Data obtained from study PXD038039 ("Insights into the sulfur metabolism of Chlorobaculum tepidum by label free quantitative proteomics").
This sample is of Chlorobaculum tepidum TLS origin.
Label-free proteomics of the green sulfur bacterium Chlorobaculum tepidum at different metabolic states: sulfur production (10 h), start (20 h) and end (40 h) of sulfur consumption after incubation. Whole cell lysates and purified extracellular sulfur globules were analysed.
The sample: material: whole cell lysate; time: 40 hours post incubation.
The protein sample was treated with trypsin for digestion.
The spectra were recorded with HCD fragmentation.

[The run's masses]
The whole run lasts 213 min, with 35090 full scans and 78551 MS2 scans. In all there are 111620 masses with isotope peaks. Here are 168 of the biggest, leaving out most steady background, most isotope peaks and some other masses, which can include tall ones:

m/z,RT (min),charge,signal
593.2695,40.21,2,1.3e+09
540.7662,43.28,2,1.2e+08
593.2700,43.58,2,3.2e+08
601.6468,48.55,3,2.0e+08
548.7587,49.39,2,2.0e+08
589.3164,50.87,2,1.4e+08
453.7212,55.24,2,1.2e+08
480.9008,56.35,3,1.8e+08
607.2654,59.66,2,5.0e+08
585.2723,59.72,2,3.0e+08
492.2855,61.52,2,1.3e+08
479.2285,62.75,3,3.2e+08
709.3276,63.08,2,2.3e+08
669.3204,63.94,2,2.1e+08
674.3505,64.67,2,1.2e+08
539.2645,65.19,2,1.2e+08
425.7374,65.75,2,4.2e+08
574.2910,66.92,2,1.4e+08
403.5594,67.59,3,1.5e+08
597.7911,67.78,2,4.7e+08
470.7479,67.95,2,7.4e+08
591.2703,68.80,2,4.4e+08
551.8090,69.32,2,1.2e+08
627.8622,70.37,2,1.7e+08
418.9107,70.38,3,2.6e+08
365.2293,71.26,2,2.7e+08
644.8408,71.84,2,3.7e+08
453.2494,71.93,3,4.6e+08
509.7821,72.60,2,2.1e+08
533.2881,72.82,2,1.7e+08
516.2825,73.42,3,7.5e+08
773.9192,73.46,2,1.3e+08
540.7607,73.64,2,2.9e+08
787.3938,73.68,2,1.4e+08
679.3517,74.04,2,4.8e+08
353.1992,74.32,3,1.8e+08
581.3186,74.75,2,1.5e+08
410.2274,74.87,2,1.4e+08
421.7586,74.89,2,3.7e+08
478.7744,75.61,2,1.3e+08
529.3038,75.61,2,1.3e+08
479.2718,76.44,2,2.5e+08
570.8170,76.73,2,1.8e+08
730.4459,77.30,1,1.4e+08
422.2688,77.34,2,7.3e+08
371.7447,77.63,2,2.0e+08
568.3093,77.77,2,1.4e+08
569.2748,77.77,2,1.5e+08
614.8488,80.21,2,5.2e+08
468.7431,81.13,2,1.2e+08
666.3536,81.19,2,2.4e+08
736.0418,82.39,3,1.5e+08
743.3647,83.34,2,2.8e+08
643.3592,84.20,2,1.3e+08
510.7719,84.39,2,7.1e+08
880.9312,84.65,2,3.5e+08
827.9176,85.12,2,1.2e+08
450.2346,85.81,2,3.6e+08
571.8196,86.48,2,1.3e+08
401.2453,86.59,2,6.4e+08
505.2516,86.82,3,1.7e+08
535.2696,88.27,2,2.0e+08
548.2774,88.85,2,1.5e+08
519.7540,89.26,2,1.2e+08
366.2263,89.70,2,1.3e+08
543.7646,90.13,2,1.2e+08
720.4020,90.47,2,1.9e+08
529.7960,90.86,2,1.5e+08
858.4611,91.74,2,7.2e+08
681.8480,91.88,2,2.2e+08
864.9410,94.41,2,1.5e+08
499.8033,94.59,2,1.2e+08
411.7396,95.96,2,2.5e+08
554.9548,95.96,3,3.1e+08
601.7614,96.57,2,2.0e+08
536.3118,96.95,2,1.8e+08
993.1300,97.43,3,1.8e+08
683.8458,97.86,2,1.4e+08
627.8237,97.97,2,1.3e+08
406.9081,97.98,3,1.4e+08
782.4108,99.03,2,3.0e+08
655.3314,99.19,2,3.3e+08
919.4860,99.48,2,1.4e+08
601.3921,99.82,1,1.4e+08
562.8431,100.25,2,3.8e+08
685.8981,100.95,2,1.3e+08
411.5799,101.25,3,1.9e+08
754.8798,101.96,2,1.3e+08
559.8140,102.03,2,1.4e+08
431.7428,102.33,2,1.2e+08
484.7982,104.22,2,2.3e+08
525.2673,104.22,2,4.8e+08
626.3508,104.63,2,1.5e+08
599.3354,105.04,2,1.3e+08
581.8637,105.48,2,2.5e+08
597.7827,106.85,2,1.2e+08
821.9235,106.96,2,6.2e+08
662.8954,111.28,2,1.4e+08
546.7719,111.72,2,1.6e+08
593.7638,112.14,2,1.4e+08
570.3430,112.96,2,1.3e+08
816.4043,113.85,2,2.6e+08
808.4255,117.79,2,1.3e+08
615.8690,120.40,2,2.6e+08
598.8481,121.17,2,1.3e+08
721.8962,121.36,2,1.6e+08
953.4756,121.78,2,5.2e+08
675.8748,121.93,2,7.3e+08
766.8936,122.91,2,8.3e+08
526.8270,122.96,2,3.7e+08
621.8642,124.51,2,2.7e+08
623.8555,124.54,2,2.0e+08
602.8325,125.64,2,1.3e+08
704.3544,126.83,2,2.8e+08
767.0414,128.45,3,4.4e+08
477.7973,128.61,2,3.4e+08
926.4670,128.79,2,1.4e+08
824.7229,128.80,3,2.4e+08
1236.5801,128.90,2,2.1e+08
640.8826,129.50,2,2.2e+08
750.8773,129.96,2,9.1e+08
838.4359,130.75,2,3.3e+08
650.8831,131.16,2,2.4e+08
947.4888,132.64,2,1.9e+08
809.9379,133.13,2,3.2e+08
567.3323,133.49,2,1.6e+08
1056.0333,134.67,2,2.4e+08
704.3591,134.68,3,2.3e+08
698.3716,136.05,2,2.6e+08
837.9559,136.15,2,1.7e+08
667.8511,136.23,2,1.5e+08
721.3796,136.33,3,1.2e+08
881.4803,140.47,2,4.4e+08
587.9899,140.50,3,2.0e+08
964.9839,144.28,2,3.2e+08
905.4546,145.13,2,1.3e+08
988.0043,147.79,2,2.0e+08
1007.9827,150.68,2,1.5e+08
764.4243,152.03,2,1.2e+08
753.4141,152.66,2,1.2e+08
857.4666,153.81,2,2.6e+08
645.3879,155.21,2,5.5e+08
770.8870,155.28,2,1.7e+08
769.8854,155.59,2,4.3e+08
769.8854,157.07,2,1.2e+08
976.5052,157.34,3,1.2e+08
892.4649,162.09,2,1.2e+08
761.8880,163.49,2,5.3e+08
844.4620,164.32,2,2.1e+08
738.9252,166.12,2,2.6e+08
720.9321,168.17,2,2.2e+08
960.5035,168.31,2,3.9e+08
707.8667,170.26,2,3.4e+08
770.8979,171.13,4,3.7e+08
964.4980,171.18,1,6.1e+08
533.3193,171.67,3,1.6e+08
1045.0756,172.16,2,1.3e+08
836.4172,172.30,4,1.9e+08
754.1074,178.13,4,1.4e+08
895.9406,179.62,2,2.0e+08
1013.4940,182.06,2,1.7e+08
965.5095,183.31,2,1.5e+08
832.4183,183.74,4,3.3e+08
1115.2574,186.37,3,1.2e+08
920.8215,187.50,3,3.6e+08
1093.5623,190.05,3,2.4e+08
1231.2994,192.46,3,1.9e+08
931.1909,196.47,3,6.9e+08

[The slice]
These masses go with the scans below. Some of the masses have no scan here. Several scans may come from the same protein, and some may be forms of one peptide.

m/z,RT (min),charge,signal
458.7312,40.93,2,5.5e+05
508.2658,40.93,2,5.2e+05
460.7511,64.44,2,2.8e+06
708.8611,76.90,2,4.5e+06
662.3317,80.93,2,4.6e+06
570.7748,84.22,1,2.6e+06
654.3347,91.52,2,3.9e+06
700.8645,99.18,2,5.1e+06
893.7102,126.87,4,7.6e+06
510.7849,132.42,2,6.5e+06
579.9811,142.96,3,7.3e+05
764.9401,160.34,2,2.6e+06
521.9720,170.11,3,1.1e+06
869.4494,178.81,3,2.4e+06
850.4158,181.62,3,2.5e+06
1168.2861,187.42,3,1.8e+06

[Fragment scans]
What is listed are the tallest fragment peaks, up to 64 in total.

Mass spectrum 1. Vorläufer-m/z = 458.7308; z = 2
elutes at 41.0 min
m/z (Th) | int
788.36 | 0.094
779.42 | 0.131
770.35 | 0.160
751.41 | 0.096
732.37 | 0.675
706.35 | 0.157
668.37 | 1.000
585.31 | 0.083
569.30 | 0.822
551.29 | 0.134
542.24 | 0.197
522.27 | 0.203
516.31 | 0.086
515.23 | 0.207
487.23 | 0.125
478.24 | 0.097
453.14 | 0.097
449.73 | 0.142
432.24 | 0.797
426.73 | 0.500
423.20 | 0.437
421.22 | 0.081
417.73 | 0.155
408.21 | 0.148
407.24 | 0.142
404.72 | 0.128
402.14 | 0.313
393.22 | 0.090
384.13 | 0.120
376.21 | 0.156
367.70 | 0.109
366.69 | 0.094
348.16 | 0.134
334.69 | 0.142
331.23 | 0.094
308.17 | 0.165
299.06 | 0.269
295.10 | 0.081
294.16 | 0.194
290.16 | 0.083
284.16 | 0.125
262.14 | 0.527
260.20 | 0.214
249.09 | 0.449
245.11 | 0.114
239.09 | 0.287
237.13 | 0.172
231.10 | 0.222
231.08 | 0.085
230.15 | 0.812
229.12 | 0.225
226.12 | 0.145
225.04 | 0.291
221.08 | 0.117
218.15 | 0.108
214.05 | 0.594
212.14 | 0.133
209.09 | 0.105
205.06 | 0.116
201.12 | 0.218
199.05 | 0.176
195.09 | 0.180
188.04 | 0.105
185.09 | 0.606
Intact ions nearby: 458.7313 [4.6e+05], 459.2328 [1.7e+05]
Potential peptides:
- TM[Oxidation]VHGIDK [secure, 99%]
Protein: Pyridoxal phosphate homeostasis protein (CT1814, Q8KBH3)
Assigned peaks: 185.09 (b2-CH4SO) | 231.08 (b2-H2O) | 245.11 (y2-NH3) | 249.09 (b2) | 262.14 (y2) | 284.16 (b3-CH4SO) | 294.16 (int. VHG) | 308.17 (int. HGI) | 334.69 (y6^2+) | 348.16 (b3) | 376.21 (y7-CH4SO^2+) | 407.24 (int. VHGI) | 408.21 (y7^2+) | 421.22 (b4-CH4SO) | 423.20 (int. HGID) | 426.73 (precursor-CH4SO^2+) | 432.24 (y4) | 449.73 (precursor-H2O^2+) | 478.24 (b5-CH4SO) | 542.24 (b5) | 551.29 (y5-H2O) | 569.30 (y5) | 668.37 (y6) | 706.35 (b7-CH4SO) | 751.41 (y7-CH4SO) | 770.35 (b7)

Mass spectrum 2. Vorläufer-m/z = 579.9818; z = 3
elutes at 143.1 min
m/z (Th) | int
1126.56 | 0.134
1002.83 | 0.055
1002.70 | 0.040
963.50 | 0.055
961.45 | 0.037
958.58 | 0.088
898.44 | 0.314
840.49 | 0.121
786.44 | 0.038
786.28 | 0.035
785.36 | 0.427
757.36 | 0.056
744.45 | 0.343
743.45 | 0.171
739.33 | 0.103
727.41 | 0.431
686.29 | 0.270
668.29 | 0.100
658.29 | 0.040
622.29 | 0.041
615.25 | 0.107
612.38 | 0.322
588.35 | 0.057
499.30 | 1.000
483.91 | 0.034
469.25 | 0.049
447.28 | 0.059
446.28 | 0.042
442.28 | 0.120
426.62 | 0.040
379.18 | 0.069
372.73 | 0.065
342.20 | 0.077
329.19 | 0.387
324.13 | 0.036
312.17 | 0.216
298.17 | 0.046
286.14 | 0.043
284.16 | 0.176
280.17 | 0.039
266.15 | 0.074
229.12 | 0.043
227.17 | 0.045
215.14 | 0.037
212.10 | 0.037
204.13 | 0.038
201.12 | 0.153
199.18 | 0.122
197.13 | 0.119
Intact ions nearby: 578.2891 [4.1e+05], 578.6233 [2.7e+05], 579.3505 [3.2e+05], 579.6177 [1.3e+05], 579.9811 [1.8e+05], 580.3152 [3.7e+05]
Potential peptides:
- YGEHQAVLLDLGLPGR [secure, 99%]
Protein: DNA-binding response regulator (CT0194, Q8KFX6)
Assigned peaks: 199.18 (int. LL-CO) | 201.12 (int. LD-CO) | 227.17 (int. LL) | 229.12 (int. LD) | 286.14 (int. DLG) | 312.17 (y3-NH3) | 324.13 (int. GEH) | 329.19 (y3) | 342.20 (int. LLD) | 442.28 (y4) | 499.30 (y5) | 612.38 (y6) | 615.25 (b5) | 686.29 (b6) | 727.41 (y7) | 757.36 (a7) | 785.36 (b7) | 840.49 (y8) | 898.44 (b8) | 1126.56 (b10)

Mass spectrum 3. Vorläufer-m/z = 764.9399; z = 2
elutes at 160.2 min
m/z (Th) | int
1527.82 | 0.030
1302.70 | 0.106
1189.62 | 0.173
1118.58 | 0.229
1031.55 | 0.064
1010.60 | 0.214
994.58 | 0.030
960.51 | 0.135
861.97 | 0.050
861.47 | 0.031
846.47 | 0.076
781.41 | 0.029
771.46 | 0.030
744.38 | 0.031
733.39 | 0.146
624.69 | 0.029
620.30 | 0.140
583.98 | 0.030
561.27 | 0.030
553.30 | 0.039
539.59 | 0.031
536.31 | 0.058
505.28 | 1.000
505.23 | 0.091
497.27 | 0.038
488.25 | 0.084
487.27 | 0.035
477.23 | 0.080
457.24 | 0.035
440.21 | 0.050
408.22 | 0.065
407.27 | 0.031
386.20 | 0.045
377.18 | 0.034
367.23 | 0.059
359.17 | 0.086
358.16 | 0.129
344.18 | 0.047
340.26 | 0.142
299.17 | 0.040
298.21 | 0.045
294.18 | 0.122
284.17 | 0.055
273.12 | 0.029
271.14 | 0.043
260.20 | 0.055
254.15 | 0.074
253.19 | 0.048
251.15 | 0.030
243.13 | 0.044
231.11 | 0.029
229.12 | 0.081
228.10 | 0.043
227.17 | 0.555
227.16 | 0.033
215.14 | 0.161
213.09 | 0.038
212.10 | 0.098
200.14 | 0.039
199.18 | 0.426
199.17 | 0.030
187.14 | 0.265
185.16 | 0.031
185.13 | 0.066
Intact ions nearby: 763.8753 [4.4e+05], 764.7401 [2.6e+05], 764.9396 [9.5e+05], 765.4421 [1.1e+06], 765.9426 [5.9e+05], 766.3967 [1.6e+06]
Potential peptides:
- LLLASANLLDPNFK [secure, 99%]
Protein: UPF0301 protein CT0663 (CT0663, Q8KEM4)
Assigned peaks: 185.13 (int. LA) | 199.18 (a2) | 212.10 (int. PN) | 213.09 (int. DP) | 227.17 (b2) | 229.12 (int. LD) | 273.12 (int. SAN) | 294.18 (y2) | 298.21 (int. LLA) | 299.17 (int. ANL) | 340.26 (b3) | 359.17 (int. PNF) | 386.20 (int. SANL) | 408.22 (y3) | 440.21 (int. LDPN) | 487.27 (y4-H2O) | 488.25 (y4-NH3) | 505.28 (y4) | 620.30 (y5) | 733.39 (y6) | 846.47 (y7) | 960.51 (y8) | 1031.55 (y9) | 1118.58 (y10) | 1189.62 (y11) | 1302.70 (y12)

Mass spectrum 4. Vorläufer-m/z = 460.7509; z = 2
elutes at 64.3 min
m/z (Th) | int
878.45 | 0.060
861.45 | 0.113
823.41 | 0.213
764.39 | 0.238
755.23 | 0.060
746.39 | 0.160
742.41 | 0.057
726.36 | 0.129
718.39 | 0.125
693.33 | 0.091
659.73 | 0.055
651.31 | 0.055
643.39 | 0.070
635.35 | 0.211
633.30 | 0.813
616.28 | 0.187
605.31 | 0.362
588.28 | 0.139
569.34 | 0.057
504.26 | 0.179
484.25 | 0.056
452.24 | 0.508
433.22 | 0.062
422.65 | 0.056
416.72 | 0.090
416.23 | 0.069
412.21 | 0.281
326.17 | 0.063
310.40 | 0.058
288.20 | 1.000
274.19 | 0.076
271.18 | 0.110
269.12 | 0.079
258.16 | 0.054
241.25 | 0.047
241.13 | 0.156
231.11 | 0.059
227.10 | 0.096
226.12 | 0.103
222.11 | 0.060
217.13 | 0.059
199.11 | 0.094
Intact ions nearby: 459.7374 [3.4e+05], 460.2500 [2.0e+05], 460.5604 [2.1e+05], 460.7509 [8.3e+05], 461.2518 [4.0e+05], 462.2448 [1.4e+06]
Potential peptides:
- REFAELR [secure, 99%]
Protein: Pyridoxal phosphate homeostasis protein (CT1814, Q8KBH3)
Assigned peaks: 258.16 (a2) | 269.12 (b2-NH3) | 271.18 (y2-NH3) | 288.20 (y2) | 433.22 (b3) | 452.24 (precursor-NH3^2+) | 504.26 (b4) | 605.31 (a5) | 616.28 (b5-NH3) | 633.30 (b5) | 635.35 (y5) | 718.39 (a6) | 746.39 (b6) | 764.39 (y6)

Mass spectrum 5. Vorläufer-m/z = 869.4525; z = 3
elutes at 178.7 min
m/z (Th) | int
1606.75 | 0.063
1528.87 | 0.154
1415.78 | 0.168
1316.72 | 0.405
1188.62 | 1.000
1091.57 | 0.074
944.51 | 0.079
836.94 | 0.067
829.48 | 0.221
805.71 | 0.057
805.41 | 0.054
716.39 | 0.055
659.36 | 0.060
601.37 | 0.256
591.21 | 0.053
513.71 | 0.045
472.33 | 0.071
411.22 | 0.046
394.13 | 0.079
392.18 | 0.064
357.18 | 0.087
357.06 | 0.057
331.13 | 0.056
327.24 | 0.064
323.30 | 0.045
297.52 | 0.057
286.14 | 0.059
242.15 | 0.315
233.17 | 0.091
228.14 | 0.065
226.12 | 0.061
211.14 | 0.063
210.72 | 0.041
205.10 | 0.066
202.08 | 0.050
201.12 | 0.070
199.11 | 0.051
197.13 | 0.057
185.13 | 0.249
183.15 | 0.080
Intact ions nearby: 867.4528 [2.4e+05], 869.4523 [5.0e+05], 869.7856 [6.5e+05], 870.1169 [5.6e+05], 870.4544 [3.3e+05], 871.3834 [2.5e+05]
Potential peptides:
- IAGLDSGADDYLVKPFDLDELLAR [secure, 99%]
Protein: DNA-binding response regulator (CT0194, Q8KFX6)
Assigned peaks: 185.13 (b2) | 242.15 (b3) | 286.14 (int. GLD) | 331.13 (int. DSGA) | 357.18 (int. AGLD) | 392.18 (int. DYL) | 394.13 (int. DDY) | 472.33 (y4) | 601.37 (y5) | 716.39 (y6) | 829.48 (y7) | 944.51 (y8) | 1091.57 (y9) | 1188.62 (y10) | 1316.72 (y11) | 1415.78 (y12) | 1528.87 (y13)

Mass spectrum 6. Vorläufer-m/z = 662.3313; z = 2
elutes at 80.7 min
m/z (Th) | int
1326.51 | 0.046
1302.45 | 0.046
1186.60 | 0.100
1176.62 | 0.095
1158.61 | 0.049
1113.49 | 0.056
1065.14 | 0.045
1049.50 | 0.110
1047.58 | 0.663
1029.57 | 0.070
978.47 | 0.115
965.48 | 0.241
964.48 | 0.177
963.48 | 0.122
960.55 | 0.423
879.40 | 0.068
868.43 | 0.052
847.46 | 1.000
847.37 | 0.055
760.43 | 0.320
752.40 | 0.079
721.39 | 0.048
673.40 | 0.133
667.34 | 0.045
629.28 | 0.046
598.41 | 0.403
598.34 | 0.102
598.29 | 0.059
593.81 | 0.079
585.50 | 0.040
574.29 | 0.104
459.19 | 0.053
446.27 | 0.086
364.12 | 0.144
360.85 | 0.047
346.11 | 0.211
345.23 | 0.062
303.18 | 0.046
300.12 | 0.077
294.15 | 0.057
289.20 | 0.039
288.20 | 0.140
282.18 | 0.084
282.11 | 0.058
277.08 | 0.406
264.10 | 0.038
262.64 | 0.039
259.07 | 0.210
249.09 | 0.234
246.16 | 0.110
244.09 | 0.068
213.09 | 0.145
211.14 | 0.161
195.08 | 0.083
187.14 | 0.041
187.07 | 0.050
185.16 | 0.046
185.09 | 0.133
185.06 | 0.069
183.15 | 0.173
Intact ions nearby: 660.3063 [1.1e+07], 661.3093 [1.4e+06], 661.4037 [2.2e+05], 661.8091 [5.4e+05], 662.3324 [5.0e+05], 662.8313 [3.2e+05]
Potential peptides:
- M[Oxidation]ESISSNLTAVR [secure, 99%]
Protein: Pyridoxal phosphate homeostasis protein (CT1814, Q8KBH3)
Assigned peaks: 213.09 (b2-CH4SO) | 249.09 (a2) | 259.07 (b2-H2O) | 277.08 (b2) | 300.12 (b3-CH4SO) | 345.23 (y3) | 346.11 (b3-H2O) | 364.12 (b3) | 446.27 (y4) | 459.19 (b4-H2O) | 673.40 (y6) | 760.43 (y7) | 847.46 (y8) | 960.55 (y9) | 1029.57 (y10-H2O) | 1047.58 (y10) | 1158.61 (y11-H2O) | 1176.62 (y11)

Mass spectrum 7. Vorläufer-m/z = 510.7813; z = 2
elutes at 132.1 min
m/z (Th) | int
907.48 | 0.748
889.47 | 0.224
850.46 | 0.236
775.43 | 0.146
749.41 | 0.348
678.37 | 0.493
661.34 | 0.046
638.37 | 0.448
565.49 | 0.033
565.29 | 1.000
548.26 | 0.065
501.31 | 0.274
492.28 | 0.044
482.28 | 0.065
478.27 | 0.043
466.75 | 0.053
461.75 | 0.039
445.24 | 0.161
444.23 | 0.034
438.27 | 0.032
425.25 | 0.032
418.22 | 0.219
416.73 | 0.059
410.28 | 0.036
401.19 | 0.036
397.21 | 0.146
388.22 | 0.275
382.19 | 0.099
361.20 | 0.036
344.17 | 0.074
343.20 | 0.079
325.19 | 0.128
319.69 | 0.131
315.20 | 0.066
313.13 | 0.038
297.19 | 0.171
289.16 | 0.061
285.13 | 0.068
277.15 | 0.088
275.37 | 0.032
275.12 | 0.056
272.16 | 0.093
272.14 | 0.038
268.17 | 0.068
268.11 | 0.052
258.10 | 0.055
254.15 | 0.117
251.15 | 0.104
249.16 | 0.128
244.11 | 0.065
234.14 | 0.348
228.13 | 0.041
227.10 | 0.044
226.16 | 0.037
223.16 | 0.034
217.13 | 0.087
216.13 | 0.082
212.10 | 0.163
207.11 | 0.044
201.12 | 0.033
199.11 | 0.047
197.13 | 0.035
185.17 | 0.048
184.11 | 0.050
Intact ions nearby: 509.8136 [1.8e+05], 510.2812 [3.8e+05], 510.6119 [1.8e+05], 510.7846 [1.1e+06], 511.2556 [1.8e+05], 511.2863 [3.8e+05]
Potential peptides:
- IGTAIFGWR [probable, 90%]
Protein: Pyridoxal phosphate homeostasis protein (CT1814, Q8KBH3)
Assigned peaks: 244.11 (int. GW) | 254.15 (b3-H2O) | 272.16 (b3) | 315.20 (a4) | 325.19 (b4-H2O) | 343.20 (b4) | 344.17 (y2-NH3) | 361.20 (y2) | 401.19 (y3-NH3) | 416.73 (y7-H2O^2+) | 418.22 (y3) | 438.27 (b5-H2O) | 445.24 (y8-H2O^2+) | 548.26 (y4-NH3) | 565.29 (y4) | 661.34 (y5-NH3) | 678.37 (y5) | 749.41 (y6) | 850.46 (y7) | 889.47 (y8-H2O) | 907.48 (y8)

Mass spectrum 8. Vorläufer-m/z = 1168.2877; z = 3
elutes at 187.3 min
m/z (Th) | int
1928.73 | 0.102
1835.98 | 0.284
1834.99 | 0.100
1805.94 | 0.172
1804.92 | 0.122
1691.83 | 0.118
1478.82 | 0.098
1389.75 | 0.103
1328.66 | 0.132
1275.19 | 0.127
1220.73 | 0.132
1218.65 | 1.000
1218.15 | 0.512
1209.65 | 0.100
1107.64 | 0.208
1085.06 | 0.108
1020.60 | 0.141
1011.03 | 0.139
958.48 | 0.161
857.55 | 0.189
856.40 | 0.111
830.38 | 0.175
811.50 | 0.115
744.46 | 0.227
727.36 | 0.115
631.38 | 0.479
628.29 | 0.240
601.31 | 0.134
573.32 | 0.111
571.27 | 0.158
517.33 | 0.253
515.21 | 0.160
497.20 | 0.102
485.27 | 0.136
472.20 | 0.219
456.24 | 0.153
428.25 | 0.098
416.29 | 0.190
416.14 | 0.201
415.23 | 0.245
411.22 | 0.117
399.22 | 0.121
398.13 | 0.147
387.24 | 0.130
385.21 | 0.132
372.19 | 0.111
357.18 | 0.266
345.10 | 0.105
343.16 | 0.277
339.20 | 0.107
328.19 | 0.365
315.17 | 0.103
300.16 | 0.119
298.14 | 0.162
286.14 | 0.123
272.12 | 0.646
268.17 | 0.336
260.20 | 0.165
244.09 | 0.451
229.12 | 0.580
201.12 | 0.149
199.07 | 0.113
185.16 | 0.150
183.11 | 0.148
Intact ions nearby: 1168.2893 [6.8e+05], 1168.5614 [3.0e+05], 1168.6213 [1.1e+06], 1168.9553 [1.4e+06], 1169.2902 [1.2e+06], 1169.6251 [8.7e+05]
Potential peptides:
- GDVIDGAVEVIPGLFWGGDKEQLSYLINTGVIK [secure, 99%]
Protein: UPF0301 protein CT0663 (CT0663, Q8KEM4)
Assigned peaks: 244.09 (int. DGA) | 260.20 (y2) | 268.17 (int. IPG) | 272.12 (b3) | 286.14 (int. IDG) | 300.16 (int. AVE) | 328.19 (int. DVI) | 343.16 (int. DGAV) | 357.18 (int. IDGA) | 372.19 (int. NTGV) | 385.21 (b4) | 399.22 (int. AVEV) | 415.23 (int. PGLF) | 416.29 (y4) | 517.33 (y5) | 601.31 (int. PGLFW) | 628.29 (b7) | 631.38 (y6) | 727.36 (b8) | 744.46 (y7) | 856.40 (b9) | 857.55 (y8) | 1011.03 (y18^2+) | 1020.60 (y9) | 1107.64 (y10) | 1218.15 (y22^2+) | 1218.65 (y22^2+ iso1) | 1220.73 (y11) | 1834.99 (y17)

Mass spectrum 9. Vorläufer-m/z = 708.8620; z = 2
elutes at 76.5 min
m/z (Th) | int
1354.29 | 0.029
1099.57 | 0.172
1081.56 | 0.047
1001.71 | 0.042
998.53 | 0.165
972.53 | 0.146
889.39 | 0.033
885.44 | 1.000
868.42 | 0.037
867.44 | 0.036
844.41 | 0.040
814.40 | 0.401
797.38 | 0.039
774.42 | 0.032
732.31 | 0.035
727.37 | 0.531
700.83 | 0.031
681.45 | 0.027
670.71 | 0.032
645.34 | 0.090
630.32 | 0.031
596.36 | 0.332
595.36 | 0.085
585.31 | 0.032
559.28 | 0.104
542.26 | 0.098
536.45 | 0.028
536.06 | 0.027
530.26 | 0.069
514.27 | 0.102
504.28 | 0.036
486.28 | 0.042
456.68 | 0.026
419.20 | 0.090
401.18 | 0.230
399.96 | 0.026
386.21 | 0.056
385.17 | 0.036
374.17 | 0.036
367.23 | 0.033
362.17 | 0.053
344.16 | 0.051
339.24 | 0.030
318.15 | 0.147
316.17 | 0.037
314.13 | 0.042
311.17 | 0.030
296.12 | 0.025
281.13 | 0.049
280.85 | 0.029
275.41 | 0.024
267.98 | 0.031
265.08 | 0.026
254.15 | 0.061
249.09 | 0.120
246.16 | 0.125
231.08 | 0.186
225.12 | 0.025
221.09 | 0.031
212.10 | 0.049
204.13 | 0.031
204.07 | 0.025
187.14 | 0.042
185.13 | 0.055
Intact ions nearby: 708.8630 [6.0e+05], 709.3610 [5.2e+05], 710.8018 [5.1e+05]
Potential peptides:
- GLM[Oxidation]TIASPAPSEAR [secure, 99%]
Protein: Pyridoxal phosphate homeostasis protein (CT1814, Q8KBH3)
Assigned peaks: 185.13 (int. IA) | 221.09 (int. M[Oxidation]T-CO) | 231.08 (int. M[Oxidation]T-H2O) | 246.16 (y2) | 249.09 (int. M[Oxidation]T) | 254.15 (b3-CH4SO) | 296.12 (int. PSE-H2O) | 314.13 (int. PSE) | 318.15 (b3) | 344.16 (int. LM[Oxidation]T-H2O) | 362.17 (int. LM[Oxidation]T) | 385.17 (int. APSE) | 401.18 (b4-H2O) | 419.20 (b4) | 514.27 (b5-H2O) | 542.26 (y5-NH3) | 559.28 (y5) | 585.31 (b6-H2O) | 630.32 (y6) | 727.37 (y7) | 797.38 (y8-NH3) | 814.40 (y8) | 867.44 (y9-H2O) | 868.42 (y9-NH3) | 885.44 (y9) | 998.53 (y10) | 1081.56 (y11-H2O) | 1099.57 (y11)

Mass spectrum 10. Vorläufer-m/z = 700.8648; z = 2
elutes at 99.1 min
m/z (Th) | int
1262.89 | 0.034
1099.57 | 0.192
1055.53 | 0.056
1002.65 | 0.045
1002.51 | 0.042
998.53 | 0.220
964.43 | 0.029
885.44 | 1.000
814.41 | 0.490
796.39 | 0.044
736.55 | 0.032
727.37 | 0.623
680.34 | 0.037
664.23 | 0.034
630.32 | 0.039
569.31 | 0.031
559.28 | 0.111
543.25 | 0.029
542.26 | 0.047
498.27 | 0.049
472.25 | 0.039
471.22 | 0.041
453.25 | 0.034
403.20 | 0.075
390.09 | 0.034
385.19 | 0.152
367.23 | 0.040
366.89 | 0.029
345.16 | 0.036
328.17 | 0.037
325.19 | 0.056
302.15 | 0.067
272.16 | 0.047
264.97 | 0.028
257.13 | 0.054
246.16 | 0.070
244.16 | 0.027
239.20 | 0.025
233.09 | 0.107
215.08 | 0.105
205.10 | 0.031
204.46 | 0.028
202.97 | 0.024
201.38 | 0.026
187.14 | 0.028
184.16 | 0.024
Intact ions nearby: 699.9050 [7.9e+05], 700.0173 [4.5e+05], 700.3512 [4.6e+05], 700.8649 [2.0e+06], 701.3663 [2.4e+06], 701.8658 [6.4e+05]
Against scan 9, the neutral mass is about 15.99 Da lighter. Recurring here: that scan's y2, y5, y6, y7, y8, y9, y10 and y11. Moved by the same mass: scan 9's b3 to 302.15, b4 to 403.20.
Potential peptides:
- GLMTIASPAPSEAR [secure, 99%]
Protein: Pyridoxal phosphate homeostasis protein (CT1814, Q8KBH3)
Assigned peaks: 205.10 (int. MT-CO) | 215.08 (int. MT-H2O) | 233.09 (int. MT) | 246.16 (y2) | 272.16 (int. IAS) | 302.15 (b3) | 385.19 (b4-H2O) | 403.20 (b4) | 498.27 (b5-H2O) | 542.26 (y5-NH3) | 559.28 (y5) | 569.31 (b6-H2O) | 630.32 (y6) | 727.37 (y7) | 796.39 (y8-H2O) | 814.41 (y8) | 885.44 (y9) | 998.53 (y10) | 1099.57 (y11)

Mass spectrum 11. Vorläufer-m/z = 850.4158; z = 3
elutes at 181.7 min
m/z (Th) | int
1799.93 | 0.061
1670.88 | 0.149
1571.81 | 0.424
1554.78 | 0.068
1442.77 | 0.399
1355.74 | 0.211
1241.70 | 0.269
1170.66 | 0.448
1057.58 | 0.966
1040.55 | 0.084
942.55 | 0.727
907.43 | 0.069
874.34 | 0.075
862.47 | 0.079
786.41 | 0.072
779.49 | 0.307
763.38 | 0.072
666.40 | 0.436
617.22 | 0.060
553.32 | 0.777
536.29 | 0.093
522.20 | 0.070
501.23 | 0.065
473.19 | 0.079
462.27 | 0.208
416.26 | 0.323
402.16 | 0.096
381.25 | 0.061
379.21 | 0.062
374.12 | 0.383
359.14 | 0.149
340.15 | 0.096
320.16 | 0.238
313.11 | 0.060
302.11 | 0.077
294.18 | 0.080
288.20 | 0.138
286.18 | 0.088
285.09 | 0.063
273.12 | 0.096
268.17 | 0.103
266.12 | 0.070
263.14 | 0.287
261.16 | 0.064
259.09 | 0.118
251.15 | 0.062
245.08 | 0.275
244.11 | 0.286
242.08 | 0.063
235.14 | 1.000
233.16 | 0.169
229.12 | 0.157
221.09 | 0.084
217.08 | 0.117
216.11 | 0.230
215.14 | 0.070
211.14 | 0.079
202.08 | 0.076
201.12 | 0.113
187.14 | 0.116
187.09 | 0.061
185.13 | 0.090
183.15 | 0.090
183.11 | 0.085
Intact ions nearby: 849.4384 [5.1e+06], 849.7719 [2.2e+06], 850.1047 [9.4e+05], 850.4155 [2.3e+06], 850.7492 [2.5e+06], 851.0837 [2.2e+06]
Potential peptides:
- VYGWDEEVESNAIDYLIHQLR [secure, 99%]
Protein: DNA-binding response regulator (CT0194, Q8KFX6)
Assigned peaks: 185.13 (int. AI) | 201.12 (int. EV-CO) | 202.08 (int. SN) | 216.11 (int. GW-CO) | 217.08 (int. ES) | 221.09 (int. YG) | 229.12 (int. EV) | 235.14 (a2) | 244.11 (int. GW) | 245.08 (int. DE) | 251.15 (int. IH) | 259.09 (int. EE) | 263.14 (b2) | 266.12 (int. HQ) | 273.12 (int. SNA) | 288.20 (y2) | 302.11 (int. WD) | 320.16 (b3) | 359.14 (int. GWD) | 374.12 (int. DEE) | 379.21 (int. IHQ) | 402.16 (int. ESNA) | 416.26 (y3) | 473.19 (int. DEEV) | 522.20 (int. YGWD) | 536.29 (y4-NH3) | 553.32 (y4) | 666.40 (y5) | 779.49 (y6) | 786.41 (y13^2+) | 942.55 (y7) | 1040.55 (y8-NH3) | 1057.58 (y8) | 1170.66 (y9) | 1241.70 (y10) | 1355.74 (y11) | 1442.77 (y12) | 1554.78 (y13-NH3) | 1571.81 (y13) | 1670.88 (y14) | 1799.93 (y15)

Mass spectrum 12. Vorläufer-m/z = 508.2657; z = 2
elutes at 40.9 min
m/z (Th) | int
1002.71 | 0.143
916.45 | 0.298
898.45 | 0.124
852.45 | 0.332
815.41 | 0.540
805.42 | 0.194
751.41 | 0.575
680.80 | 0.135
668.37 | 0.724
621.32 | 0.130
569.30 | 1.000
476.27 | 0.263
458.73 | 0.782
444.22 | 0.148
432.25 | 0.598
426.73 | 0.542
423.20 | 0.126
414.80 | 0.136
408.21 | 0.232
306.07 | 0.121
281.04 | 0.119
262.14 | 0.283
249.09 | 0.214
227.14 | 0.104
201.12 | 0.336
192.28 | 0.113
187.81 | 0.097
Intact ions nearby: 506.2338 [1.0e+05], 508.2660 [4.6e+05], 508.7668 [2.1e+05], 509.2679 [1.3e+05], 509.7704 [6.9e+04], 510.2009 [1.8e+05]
Against scan 1, this peptide measures about 99.07 Da heavier. The two peak together, so the shorter may have broken off the longer in the ion source. Shared peaks include that scan's y2, y4, y5, y6 and y7^2+.
Potential peptides:
- VTM[Oxidation]VHGIDK [secure, 99%]
Protein: Pyridoxal phosphate homeostasis protein (CT1814, Q8KBH3)
Assigned peaks: 201.12 (b2) | 249.09 (int. TM[Oxidation]) | 262.14 (y2) | 408.21 (y7^2+) | 423.20 (int. HGID) | 426.73 (y8-CH4SO^2+) | 432.25 (y4) | 458.73 (y8^2+) | 476.27 (precursor-CH4SO^2+) | 569.30 (y5) | 668.37 (y6) | 751.41 (y7-CH4SO) | 805.42 (b8-CH4SO) | 815.41 (y7) | 852.45 (y8-CH4SO) | 898.45 (y8-H2O) | 916.45 (y8)

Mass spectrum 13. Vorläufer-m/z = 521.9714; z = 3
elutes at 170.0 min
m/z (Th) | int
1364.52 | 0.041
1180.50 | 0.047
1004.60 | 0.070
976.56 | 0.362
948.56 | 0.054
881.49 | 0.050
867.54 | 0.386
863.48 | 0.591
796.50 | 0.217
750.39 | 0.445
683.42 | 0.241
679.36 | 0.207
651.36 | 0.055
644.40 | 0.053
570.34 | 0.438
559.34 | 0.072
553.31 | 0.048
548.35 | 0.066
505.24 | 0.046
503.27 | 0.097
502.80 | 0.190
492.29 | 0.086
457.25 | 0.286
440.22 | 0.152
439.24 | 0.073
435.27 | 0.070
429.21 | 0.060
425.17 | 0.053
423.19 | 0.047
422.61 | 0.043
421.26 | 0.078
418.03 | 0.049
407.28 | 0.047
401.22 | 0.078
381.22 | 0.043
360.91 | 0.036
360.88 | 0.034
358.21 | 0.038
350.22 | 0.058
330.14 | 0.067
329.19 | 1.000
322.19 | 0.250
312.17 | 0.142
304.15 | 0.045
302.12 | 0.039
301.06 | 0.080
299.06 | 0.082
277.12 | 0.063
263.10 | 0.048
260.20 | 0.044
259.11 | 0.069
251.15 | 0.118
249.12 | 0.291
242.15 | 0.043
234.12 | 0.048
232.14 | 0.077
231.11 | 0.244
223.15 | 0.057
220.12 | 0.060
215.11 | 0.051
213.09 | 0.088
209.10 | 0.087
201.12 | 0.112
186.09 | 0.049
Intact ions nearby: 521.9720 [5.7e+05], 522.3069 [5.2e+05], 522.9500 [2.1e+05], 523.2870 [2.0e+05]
Potential peptides:
- EFAVLHALLLQPGR [secure, 99%]
Protein: DNA-binding response regulator (CT0194, Q8KFX6)
Assigned peaks: 209.10 (int. HA) | 215.11 (y2-NH3) | 223.15 (int. LH-CO) | 232.14 (y2) | 242.15 (int. LQ) | 249.12 (a2) | 251.15 (int. LH) | 259.11 (b2-H2O) | 277.12 (b2) | 312.17 (y3-NH3) | 322.19 (int. LHA) | 329.19 (y3) | 330.14 (b3-H2O) | 350.22 (int. VLH) | 421.26 (int. AVLH) | 429.21 (b4-H2O) | 435.27 (int. LHAL) | 439.24 (y4-H2O) | 440.22 (y4-NH3) | 457.25 (y4) | 502.80 (y9^2+) | 553.31 (y5-NH3) | 559.34 (y10^2+) | 570.34 (y5) | 644.40 (y12^2+) | 679.36 (b6-H2O) | 683.42 (y6) | 750.39 (b7-H2O) | 796.50 (y7) | 863.48 (b8-H2O) | 867.54 (y8) | 881.49 (b8) | 976.56 (b9-H2O) | 1004.60 (y9)

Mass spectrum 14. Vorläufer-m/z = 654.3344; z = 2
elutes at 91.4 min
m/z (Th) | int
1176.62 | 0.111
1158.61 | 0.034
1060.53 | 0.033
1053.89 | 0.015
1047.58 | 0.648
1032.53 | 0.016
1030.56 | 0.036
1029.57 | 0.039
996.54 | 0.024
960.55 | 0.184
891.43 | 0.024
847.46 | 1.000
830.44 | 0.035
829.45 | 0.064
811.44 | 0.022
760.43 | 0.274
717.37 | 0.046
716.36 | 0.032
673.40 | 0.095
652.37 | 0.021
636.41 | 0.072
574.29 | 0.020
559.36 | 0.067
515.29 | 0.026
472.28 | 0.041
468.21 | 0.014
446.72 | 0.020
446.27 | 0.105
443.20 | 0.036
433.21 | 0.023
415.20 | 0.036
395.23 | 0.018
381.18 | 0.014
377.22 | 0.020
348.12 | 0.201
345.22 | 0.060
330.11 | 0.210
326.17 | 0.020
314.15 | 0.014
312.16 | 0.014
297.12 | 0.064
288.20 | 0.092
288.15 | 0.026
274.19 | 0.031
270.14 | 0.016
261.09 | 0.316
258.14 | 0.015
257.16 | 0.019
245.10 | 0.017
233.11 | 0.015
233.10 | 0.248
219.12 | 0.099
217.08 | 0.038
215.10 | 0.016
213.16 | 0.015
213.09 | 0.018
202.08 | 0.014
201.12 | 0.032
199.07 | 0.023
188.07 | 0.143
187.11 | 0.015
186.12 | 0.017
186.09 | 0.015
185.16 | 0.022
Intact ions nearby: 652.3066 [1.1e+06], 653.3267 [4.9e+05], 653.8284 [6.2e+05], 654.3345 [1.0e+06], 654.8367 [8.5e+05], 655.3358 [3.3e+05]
Relative to scan 6, this peptide measures about 15.99 Da lighter. The peaks in common include scan 6's y3, y4, y6, y7, y8, y9, y10 and y11. Moved by the same mass: that scan's b2 to 261.09, b3 to 348.12.
Potential peptides:
- MESISSNLTAVR [secure, 99%]
Protein: Pyridoxal phosphate homeostasis protein (CT1814, Q8KBH3)
Assigned peaks: 199.07 (int. ES-H2O) | 201.12 (int. SI) | 202.08 (int. SN) | 217.08 (int. ES) | 233.10 (a2) | 257.16 (y2-NH3) | 261.09 (b2) | 270.14 (int. SIS-H2O) | 274.19 (y2) | 288.15 (int. SIS) | 330.11 (b3-H2O) | 345.22 (y3) | 348.12 (b3) | 443.20 (b4-H2O) | 446.27 (y4) | 515.29 (y10-H2O^2+) | 559.36 (y5) | 673.40 (y6) | 760.43 (y7) | 829.45 (y8-H2O) | 830.44 (y8-NH3) | 847.46 (y8) | 960.55 (y9) | 1029.57 (y10-H2O) | 1030.56 (y10-NH3) | 1047.58 (y10) | 1158.61 (y11-H2O) | 1176.62 (y11)

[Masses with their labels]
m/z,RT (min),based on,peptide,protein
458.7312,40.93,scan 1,TM[Oxidation]VHGIDK,Pyridoxal phosphate homeostasis protein (Q8KBH3)
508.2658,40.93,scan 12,VTM[Oxidation]VHGIDK,Pyridoxal phosphate homeostasis protein (Q8KBH3)
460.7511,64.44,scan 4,REFAELR,Pyridoxal phosphate homeostasis protein (Q8KBH3)
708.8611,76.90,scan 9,GLM[Oxidation]TIASPAPSEAR,Pyridoxal phosphate homeostasis protein (Q8KBH3)
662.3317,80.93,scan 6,M[Oxidation]ESISSNLTAVR,Pyridoxal phosphate homeostasis protein (Q8KBH3)
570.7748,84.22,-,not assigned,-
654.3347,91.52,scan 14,MESISSNLTAVR,Pyridoxal phosphate homeostasis protein (Q8KBH3)
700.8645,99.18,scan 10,GLMTIASPAPSEAR,Pyridoxal phosphate homeostasis protein (Q8KBH3)
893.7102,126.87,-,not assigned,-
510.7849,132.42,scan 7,IGTAIFGWR,Pyridoxal phosphate homeostasis protein (Q8KBH3)
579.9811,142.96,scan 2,YGEHQAVLLDLGLPGR,DNA-binding response regulator (Q8KFX6)
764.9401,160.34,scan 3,LLLASANLLDPNFK,CT0663
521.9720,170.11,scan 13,EFAVLHALLLQPGR,DNA-binding response regulator (Q8KFX6)
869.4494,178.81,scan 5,IAGLDSGADDYLVKPFDLDELLAR,DNA-binding response regulator (Q8KFX6)
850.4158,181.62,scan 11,VYGWDEEVESNAIDYLIHQLR,DNA-binding response regulator (Q8KFX6)
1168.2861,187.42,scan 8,GDVIDGAVEVIPGLFWGGDKEQLSYLINTGVIK,CT0663

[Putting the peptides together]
- Scans 1, 4, 6, 7, 9, 10, 12 and 14: 6 peptides of Pyridoxal phosphate homeostasis protein (CT1814, Q8KBH3). These scans cover residues 1-12, 96-104, 161-181 and 221-229 of its 229 residues.
- Scans 2, 5, 11 and 13: 4 peptides of DNA-binding response regulator (CT0194, Q8KFX6). These scans cover residues 42-57, 88-111, 154-167 and 178-198 of its 220 residues.
- Scans 3 and 8: 2 peptides of UPF0301 protein CT0663 (CT0663, Q8KEM4). These scans cover residues 13-26 and 85-117 of its 187 residues.